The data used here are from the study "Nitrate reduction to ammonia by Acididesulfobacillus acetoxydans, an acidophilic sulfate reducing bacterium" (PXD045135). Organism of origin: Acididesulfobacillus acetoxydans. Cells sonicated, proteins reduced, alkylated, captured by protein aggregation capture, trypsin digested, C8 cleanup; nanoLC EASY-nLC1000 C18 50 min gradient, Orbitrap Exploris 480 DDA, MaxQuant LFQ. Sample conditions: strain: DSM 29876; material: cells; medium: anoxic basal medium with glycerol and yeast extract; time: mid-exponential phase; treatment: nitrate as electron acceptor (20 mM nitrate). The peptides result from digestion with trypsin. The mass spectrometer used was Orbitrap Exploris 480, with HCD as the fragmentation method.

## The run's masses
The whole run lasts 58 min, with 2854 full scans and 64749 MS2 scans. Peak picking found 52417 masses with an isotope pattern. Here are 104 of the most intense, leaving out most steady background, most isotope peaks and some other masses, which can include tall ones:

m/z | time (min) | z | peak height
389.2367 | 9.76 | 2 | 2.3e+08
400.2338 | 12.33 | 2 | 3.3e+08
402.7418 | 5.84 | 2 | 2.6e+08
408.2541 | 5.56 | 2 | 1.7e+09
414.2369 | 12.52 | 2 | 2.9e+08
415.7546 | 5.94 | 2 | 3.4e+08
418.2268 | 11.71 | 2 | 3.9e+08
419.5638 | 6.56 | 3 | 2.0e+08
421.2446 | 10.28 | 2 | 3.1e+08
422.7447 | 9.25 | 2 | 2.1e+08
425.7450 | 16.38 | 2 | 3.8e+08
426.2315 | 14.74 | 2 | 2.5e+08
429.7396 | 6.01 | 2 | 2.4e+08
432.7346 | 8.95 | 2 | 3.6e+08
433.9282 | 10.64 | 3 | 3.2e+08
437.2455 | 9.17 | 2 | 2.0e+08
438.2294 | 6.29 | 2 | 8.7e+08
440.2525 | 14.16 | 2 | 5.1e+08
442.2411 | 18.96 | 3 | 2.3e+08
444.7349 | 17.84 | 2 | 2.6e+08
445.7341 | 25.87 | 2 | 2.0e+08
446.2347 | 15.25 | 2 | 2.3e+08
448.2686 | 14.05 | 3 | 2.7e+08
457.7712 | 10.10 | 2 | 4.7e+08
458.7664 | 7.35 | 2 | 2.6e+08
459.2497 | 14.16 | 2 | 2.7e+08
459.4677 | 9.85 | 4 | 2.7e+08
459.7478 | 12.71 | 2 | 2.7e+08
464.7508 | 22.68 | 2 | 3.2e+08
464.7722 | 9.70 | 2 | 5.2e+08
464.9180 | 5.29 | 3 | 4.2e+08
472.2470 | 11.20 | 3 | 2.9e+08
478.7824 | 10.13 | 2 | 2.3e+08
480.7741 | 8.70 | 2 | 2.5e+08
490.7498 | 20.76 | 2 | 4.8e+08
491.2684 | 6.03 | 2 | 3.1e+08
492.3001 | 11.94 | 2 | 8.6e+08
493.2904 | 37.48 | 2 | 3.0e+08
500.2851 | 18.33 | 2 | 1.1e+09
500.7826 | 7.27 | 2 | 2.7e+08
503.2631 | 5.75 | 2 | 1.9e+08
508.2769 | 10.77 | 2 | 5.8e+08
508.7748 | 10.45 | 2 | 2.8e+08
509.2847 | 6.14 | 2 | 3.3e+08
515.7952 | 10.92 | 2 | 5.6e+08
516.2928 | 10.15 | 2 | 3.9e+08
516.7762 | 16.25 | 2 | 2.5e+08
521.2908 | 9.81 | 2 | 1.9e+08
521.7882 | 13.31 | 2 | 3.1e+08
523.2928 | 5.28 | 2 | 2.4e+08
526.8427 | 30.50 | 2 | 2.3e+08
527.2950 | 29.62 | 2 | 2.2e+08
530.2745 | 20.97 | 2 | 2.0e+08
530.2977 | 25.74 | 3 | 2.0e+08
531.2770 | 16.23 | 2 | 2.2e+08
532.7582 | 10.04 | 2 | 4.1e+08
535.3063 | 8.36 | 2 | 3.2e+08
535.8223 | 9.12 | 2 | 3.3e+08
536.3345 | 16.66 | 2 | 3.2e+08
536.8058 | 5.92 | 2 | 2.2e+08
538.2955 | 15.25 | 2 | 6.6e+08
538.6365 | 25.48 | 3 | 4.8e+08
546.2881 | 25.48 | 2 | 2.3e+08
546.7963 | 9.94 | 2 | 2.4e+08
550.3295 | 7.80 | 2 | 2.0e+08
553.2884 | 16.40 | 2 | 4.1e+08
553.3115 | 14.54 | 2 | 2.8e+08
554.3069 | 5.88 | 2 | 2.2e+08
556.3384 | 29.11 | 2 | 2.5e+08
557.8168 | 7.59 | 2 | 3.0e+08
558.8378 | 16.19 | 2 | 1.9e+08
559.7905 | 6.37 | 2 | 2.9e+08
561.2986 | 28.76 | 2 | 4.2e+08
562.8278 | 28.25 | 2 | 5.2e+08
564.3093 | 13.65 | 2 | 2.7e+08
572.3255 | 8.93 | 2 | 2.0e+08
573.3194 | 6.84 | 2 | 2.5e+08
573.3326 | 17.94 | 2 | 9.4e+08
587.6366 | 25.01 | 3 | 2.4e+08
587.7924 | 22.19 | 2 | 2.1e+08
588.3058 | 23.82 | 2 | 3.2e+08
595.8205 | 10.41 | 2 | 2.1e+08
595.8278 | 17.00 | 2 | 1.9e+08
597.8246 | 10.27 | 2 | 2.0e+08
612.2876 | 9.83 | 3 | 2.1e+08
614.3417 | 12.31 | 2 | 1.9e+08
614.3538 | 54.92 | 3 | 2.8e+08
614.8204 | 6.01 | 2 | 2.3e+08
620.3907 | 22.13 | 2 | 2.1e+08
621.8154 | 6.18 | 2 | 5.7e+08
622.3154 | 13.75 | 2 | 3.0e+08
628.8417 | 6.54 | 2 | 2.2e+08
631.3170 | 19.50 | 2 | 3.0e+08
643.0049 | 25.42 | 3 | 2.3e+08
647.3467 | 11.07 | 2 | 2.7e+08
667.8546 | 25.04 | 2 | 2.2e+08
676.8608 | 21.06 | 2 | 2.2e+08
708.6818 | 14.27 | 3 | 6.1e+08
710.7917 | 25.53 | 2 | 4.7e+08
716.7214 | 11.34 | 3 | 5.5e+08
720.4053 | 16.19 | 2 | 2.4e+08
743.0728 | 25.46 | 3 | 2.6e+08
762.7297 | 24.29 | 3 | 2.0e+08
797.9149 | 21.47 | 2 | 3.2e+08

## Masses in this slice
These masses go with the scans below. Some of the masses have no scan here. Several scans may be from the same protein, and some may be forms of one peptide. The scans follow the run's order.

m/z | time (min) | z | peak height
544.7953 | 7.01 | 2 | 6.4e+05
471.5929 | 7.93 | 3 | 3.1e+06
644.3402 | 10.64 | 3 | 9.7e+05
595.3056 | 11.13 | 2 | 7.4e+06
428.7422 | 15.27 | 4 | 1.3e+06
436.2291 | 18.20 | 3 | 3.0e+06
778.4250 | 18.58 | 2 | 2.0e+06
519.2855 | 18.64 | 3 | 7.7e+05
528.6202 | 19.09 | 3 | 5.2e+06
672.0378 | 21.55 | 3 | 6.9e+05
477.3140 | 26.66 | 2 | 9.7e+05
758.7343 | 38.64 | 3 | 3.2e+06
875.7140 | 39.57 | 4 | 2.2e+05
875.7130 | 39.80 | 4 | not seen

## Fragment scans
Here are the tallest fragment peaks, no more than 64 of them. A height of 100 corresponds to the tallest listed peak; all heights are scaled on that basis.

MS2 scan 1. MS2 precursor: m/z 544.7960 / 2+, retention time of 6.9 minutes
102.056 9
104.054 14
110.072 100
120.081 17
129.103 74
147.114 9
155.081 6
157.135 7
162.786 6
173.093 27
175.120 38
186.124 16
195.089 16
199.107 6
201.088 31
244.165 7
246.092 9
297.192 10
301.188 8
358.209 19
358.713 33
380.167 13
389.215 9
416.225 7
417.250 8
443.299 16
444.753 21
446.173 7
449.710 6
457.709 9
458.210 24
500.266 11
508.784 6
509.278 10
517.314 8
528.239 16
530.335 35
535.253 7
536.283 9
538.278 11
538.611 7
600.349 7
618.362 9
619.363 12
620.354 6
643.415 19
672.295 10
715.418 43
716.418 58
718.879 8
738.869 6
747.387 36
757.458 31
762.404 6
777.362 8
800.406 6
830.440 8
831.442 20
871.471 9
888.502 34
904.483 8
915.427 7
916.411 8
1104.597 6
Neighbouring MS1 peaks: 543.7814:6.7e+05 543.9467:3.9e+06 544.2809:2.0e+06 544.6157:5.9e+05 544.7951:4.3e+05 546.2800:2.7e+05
Call: AEMNISPAKK (confidence 0.99)
Protein: Valine--tRNA ligase (valS, A0A8S0XA20)
Ions assigned: E immonium 102.06, M immonium 104.05, y1-18 129.10, y1 147.11, a2 173.09, b2 201.09, internal-PAK 297.19, y4 443.30, y8(2+) 444.75, b4 446.17, y9-18(2+) 500.27, y9(2+) 509.28, y5 530.34, precursor-17(2+) 536.28, y6 643.42, y7 757.46, y8-17 871.47, y8 888.50
Looks chimeric with: HGGGAFSGKDPTKVDR [z=3] - y1 175.12, b2 195.09, b5 380.17, y3 389.22, y4 517.31, y5 618.36, y7 830.44

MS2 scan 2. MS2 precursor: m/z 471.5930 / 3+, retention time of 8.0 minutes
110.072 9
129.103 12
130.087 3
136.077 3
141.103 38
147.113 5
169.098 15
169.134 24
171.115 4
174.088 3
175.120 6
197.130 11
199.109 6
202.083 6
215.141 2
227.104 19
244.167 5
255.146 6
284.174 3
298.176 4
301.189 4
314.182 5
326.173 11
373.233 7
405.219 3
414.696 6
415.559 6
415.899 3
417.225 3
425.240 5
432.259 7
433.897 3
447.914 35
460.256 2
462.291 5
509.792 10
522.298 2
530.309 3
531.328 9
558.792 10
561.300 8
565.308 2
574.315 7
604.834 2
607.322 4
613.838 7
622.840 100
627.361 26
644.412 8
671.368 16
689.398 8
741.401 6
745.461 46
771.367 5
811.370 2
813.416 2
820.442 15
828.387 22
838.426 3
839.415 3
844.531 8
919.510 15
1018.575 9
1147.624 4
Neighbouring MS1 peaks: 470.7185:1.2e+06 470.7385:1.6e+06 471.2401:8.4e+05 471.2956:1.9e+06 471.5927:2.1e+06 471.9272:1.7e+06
Call: APPEVVMKEREK (confidence 0.99)
Protein: Valine--tRNA ligase (valS, A0A8S0XA20)
Ions assigned: y1-18 129.10, y1-17 130.09, a2 141.10, y1 147.11, b2 169.10, internal-PE-28 199.11, internal-PE 227.10, internal-PEV 326.17, internal-PEVV 425.24, y3 432.26, y11(3+) 447.91, y7(2+) 460.26, y8(2+) 509.79, internal-PPEVV 522.30, y4 561.30, y9-18(2+) 565.31, y9(2+) 574.32, y10-18(2+) 613.84, y10(2+) 622.84, y11(2+) 671.37, y5 689.40, y6 820.44, y7 919.51, y8 1018.58, y9 1147.62
Looks chimeric with: PVTLVKER [z=2] - y1 175.12, b2 197.13, b3 298.18, y4 531.33, y5 644.41, y6 745.46, y7 844.53

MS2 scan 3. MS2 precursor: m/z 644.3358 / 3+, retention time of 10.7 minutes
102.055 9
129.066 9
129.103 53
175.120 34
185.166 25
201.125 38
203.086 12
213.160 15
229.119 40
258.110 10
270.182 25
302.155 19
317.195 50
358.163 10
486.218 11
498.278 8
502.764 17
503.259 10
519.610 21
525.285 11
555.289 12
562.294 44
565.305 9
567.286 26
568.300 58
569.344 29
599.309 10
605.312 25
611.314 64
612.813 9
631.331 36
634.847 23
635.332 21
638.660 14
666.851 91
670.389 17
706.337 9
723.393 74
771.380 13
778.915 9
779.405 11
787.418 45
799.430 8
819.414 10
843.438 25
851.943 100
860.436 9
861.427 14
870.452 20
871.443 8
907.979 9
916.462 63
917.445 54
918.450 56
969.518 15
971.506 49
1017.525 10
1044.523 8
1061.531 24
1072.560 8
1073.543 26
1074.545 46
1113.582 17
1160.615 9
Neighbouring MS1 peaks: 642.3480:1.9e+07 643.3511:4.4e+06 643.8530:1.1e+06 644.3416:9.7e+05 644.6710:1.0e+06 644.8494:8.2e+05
Call: VEEQLAKEGTSREELGR (confidence 0.99)
Protein: Valine--tRNA ligase (valS, A0A8S0XA20)
Ions assigned: E immonium 102.06, y1 175.12, a2 201.13, b2 229.12, y5(2+) 302.16, b3 358.16, b4 486.22, y9(2+) 502.76, y14(3+) 525.29, y10(2+) 567.29, y15(3+) 568.30, b5 599.31, y16(3+) 611.31, y11(2+) 631.33, precursor-17(3+) 638.66, y12(2+) 666.85, y13(2+) 723.39, y14-17(2+) 778.92, y14(2+) 787.42, y15-17(2+) 843.44, y15(2+) 851.94, y16(2+) 916.46

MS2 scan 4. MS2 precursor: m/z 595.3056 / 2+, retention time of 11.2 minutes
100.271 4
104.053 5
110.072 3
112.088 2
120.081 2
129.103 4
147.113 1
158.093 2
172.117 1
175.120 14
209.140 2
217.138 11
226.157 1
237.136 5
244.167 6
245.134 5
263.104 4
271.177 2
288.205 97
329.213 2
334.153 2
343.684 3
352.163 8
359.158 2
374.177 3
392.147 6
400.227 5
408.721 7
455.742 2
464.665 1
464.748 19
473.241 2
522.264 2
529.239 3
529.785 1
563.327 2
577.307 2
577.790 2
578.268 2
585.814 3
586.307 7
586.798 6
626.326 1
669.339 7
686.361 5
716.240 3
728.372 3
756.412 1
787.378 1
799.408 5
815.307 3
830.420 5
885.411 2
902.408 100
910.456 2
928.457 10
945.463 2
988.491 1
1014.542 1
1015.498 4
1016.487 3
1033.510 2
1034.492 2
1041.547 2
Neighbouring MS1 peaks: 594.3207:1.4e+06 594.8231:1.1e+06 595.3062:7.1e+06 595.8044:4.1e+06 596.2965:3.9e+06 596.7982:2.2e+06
Call: MLEAGREDLR (confidence 0.99)
Protein: Valine--tRNA ligase (valS, A0A8S0XA20)
Ions assigned: M immonium 104.05, R-17 immonium 112.09, y1-17 158.09, y1 175.12, a2 217.14, b2 245.13, y2-17 271.18, y2 288.21, b3 374.18, y7(2+) 408.72, y8(2+) 473.24, y9(2+) 529.79, precursor-18(2+) 586.31, precursor-17(2+) 586.80, y6-17 728.37, b7 787.38, y7-17 799.41, b8 902.41, y8-17 928.46, b9 1015.50, y9-17 1041.55

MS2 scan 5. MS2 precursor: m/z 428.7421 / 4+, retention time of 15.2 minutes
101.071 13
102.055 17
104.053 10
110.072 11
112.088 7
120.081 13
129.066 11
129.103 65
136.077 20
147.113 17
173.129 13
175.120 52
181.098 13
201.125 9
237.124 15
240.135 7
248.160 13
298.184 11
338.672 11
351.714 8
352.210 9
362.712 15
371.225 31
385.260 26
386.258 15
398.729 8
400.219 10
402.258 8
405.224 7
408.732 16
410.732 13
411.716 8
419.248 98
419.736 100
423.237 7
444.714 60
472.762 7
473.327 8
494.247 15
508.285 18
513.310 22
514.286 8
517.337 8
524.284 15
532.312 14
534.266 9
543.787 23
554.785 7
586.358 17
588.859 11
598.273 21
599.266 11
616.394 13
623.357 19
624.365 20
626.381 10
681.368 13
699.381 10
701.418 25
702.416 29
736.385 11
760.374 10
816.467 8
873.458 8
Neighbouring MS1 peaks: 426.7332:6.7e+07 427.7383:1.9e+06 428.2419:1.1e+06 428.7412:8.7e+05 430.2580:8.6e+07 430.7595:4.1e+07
Call: KAEAIIVVPDEESRR (confidence 0.99)
Protein: Valine--tRNA ligase (valS, A0A8S0XA20)
Ions assigned: E immonium 102.06, R-17 immonium 112.09, y1 175.12, y5(2+) 338.67, b4 400.22, y7(2+) 444.71, y8(2+) 494.25, b5 513.31, y9(2+) 543.79, b6 626.38

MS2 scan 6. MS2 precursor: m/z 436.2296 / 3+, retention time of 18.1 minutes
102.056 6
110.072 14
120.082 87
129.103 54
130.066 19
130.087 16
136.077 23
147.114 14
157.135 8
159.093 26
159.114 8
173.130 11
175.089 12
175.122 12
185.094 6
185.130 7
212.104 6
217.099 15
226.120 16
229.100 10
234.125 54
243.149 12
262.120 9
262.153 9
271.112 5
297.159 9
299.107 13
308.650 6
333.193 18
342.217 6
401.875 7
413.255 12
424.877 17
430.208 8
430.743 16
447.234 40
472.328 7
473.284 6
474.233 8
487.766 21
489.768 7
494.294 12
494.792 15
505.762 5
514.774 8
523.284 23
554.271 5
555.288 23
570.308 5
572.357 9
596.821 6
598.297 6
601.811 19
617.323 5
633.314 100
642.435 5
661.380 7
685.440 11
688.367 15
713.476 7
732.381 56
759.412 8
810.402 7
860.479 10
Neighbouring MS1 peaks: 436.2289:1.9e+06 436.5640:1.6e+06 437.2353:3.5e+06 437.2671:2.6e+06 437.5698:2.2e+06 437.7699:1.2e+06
Call: NFANKVWNASR (confidence 0.99)
Protein: Valine--tRNA ligase (valS, A0A8S0XA20)
Ions assigned: F immonium 120.08, W immonium 159.09, y1 175.12, a2 234.13, internal-NK 243.15, b2 262.12, y2 262.15, y5-17(2+) 308.65, y3 333.19, internal-NKV 342.22, internal-ANKV 413.26, y4-17 430.21, y7(2+) 430.74, y4 447.23, y8(2+) 487.77, y9-17(2+) 514.77, y9(2+) 523.28, y10(2+) 596.82, y5 633.31, y6 732.38, y7 860.48

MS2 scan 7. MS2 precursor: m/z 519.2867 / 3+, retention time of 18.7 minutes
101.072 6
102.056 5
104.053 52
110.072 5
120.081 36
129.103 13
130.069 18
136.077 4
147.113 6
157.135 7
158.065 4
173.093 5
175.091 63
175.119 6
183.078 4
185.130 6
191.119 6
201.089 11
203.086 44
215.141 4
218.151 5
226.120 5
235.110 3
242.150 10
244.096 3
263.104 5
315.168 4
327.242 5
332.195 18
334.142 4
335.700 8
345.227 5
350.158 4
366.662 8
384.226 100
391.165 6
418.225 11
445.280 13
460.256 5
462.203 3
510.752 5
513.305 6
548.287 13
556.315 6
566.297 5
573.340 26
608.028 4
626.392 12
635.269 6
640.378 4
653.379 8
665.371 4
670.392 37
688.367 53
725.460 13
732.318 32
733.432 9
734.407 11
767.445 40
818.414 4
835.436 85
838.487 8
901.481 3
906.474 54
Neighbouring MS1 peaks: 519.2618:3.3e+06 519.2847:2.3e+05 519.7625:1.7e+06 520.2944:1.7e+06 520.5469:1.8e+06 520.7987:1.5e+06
Against scan 5, this peptide measures about 156.10 Da lighter. The peaks in common include that scan's b5, b6 and y1. Moved by the same mass, divided by the ion's charge: scan 5's y7(2+) to 366.66 (y6(2+) here).
Call: KAEAIIVVPDEESR (confidence 0.90)
Protein: Valine--tRNA ligase (valS, A0A8S0XA20)
Ions assigned: E immonium 102.06, y1 175.12, y6(2+) 366.66, b5 513.31, b6 626.39, y5 635.27, b7 725.46, y6 732.32
Looks chimeric with: MAFDQINAK [z=2] - y1 147.11, b2 203.09, y2 218.15, y3 332.20, b3 350.16, y4 445.28, y5 573.34, y6 688.37, y7 835.44, y8 906.47

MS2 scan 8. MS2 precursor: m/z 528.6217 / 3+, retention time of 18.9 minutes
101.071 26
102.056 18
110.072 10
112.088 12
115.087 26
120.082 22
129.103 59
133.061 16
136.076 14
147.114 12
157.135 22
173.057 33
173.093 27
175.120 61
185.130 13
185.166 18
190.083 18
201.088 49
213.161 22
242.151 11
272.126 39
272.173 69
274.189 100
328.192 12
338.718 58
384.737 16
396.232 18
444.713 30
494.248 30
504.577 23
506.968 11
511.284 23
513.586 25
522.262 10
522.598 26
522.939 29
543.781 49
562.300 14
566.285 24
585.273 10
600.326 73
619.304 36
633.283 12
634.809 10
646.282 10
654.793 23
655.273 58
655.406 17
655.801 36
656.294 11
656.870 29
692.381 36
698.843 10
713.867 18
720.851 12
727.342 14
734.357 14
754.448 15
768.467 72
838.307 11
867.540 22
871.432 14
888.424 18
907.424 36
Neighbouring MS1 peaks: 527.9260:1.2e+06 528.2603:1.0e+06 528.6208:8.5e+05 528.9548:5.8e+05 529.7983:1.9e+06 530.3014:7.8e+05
Against scan 5, the neutral mass is about 128.10 Da lighter. The peaks in common include that scan's y1, y7(2+), y8(2+) and y9(2+). Shifted by that mass: scan 5's b4 to 272.13 (b3 here).
Call: AEAIIVVPDEESRR (confidence 0.99)
Protein: Valine--tRNA ligase (valS, A0A8S0XA20)
Ions assigned: E immonium 102.06, R-17 immonium 112.09, a2 173.09, y1 175.12, b2 201.09, b3 272.13, y7(2+) 444.71, y8(2+) 494.25, precursor-17(3+) 522.94, y9(2+) 543.78, y10(2+) 600.33, y11(2+) 656.87, y12(2+) 692.38, y7 888.42

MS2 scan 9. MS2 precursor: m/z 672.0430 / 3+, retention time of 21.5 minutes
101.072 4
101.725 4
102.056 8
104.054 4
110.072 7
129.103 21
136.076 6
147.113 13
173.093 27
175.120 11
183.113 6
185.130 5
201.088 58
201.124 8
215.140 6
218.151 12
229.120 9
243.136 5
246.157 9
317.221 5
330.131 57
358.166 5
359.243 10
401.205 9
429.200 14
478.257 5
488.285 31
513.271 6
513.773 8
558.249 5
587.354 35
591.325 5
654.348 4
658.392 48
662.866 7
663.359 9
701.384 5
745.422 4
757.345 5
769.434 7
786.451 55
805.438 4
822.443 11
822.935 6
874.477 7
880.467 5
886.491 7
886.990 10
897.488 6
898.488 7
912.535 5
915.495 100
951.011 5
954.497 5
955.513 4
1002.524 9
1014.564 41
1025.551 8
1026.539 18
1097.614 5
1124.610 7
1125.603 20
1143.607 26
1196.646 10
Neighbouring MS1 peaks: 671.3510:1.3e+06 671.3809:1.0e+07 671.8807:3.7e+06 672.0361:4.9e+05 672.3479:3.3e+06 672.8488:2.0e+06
Call: IEKEIAQTVQEEARLEK (confidence 0.90)
Protein: Valine--tRNA ligase (valS, A0A8S0XA20)
Ions assigned: Q immonium 101.07, E immonium 102.06, y1-18 129.10, y1 147.11, a2 215.14, b2 243.14, y15(3+) 591.33, y12(2+) 701.38, y6 745.42, y14(2+) 822.44, y7 874.48, y15(2+) 886.49, y15(2+) iso1 886.99, y16(2+) 951.01, y8 1002.52
Looks chimeric with: AEEVEQAVELAR [z=2] - y1 175.12, b2 201.09, y2 246.16, b3 330.13, y3 359.24, b4 429.20, y4 488.29, b5 558.25, y5 587.35, y6 658.39, b7 757.35, y7 786.45, y8 915.50, y9 1014.56, y10 1143.61

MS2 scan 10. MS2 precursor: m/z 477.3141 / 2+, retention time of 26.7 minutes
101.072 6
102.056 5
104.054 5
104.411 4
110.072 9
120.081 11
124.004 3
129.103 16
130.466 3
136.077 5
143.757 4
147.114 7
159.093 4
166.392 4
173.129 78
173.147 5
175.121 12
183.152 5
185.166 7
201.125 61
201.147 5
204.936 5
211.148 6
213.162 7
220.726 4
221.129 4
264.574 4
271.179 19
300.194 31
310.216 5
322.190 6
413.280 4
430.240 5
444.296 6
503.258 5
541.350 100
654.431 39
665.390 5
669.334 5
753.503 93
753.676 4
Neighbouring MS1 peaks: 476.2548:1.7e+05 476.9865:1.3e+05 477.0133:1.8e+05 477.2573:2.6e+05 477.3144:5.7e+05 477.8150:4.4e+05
Call: TVVLPLVGR (confidence 0.99)
Protein: Valine--tRNA ligase (valS, A0A8S0XA20)
Ions assigned: a2 173.13, y1 175.12, internal-LP-28 183.15, internal-VL-28 185.17, b2 201.13, internal-LP 211.15, internal-VL 213.16, y5(2+) 271.18, b3 300.19, internal-VLP 310.22, b4 413.28, y4 444.30, y5 541.35, y6 654.43, y7 753.50

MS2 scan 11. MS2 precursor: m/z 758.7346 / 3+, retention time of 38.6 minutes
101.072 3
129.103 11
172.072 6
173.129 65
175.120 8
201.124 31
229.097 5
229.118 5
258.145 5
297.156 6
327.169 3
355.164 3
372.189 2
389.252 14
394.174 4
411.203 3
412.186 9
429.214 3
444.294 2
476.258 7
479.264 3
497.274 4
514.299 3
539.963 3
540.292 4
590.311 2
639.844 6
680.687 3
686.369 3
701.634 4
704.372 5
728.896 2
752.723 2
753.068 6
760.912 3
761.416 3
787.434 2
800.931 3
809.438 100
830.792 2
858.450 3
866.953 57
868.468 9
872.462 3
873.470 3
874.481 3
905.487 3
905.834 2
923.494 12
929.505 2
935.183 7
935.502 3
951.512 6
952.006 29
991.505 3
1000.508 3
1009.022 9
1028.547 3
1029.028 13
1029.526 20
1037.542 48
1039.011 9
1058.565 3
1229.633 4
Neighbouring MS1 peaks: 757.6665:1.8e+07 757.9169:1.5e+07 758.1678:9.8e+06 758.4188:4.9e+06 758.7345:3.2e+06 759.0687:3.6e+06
Call: SLGNGIDPIEVIDRYGADTLR (confidence 0.99)
Protein: Valine--tRNA ligase (valS, A0A8S0XA20)
Ions assigned: internal-GN 172.07, a2 173.13, y1 175.12, b2 201.12, internal-GNG 229.10, internal-ID 229.12, b3 258.15, b4-17 355.16, b4 372.19, y3 389.25, b5-18 411.20, b5-17 412.19, b5 429.21, y8(2+) 476.26, y10(2+) 590.31, y11(2+) 639.84, y12(2+) 704.37, precursor-18(3+) 752.72, precursor-17(3+) 753.07, y13(2+) 760.91, y13(2+) iso1 761.42, y14-17(2+) 800.93, y14(2+) 809.44, y15-17(2+) 858.45, y15(2+) 866.95, y16(2+) 923.49, y8 951.51, y17(2+) 952.01, y18-17(2+) 1000.51, y18(2+) 1009.02, y19-18(2+) 1028.55, y19-17(2+) 1029.03, y19-17(2+) iso1 1029.53, y19(2+) 1037.54

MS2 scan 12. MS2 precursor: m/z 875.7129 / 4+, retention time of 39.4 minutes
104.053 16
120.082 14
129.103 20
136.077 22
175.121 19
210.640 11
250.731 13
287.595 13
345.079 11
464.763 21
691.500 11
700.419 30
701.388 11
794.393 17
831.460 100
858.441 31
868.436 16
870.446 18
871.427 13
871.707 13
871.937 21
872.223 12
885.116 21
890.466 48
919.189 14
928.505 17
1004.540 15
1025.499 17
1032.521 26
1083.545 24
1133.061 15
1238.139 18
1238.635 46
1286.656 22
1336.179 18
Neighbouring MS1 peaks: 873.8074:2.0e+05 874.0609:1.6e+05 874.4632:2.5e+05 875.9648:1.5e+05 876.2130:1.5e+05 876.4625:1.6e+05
Call: RPFSIVMPPPNVTGSLHMGHALNDTVQDVLTR (confidence 0.60)
Protein: Valine--tRNA ligase (valS, A0A8S0XA20), if the peptide is right
Ions assigned: M immonium 104.05, F immonium 120.08, y1 175.12, b8(2+) 464.76, b6 700.42, b7 831.46, y25(3+) 890.47, b8 928.51, y19(2+) 1032.52, y23(2+) 1238.14, y23(2+) iso1 1238.64, y24(2+) 1286.66

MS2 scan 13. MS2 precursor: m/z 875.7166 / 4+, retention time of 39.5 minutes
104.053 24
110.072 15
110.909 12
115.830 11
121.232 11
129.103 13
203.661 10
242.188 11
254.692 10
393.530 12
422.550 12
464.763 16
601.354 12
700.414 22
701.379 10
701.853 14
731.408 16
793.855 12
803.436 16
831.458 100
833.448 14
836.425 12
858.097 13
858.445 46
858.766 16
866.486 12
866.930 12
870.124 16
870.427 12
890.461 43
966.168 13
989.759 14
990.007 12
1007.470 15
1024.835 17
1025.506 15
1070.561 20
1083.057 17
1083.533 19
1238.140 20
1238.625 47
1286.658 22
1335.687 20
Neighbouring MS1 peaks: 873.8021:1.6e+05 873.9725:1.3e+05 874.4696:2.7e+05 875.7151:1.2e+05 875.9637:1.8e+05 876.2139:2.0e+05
Call: RPFSIVMPPPNVTGSLHMGHALNDTVQDVLTR (confidence 0.90)
Protein: Valine--tRNA ligase (valS, A0A8S0XA20)
Ions assigned: M immonium 104.05, H immonium 110.07, b8(2+) 464.76, b5 601.35, b6 700.41, y6 731.41, b7 831.46, y24(3+) 858.10, y25(3+) 890.46, y20(2+) 1083.06, y23(2+) 1238.14, y24(2+) 1286.66, b25(2+) 1335.69

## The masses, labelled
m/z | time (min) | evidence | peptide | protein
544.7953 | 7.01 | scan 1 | AEMNISPAKK | valS
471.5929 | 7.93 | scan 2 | APPEVVMKEREK | valS
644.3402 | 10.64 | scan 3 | VEEQLAKEGTSREELGR | valS
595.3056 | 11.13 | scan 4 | MLEAGREDLR | valS
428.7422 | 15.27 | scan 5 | KAEAIIVVPDEESRR | valS
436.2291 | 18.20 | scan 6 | NFANKVWNASR | valS
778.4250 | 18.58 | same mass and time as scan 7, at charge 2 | KAEAIIVVPDEESR | valS
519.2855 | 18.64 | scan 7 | KAEAIIVVPDEESR | valS
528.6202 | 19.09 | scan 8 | AEAIIVVPDEESRR | valS
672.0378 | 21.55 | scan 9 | IEKEIAQTVQEEARLEK | valS
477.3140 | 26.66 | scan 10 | TVVLPLVGR | valS
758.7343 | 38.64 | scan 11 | SLGNGIDPIEVIDRYGADTLR | valS
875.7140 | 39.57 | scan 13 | RPFSIVMPPPNVTGSLHMGHALNDTVQDVLTR | valS
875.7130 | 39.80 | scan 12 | RPFSIVMPPPNVTGSLHMGHALNDTVQDVLTR (uncertain) | valS, if the peptide is right

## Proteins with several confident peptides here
- Scans 1, 2, 3, 4, 5, 6, 7, 8, 9, 10, 11 and 13: 12 peptides of Valine--tRNA ligase (valS, A0A8S0XA20). These scans cover residues 45-76, 102-118, 254-262, 537-557, 582-592, 775-808, 856-872 and 883-894 of its 914 residues. Scan 12 may belong here too.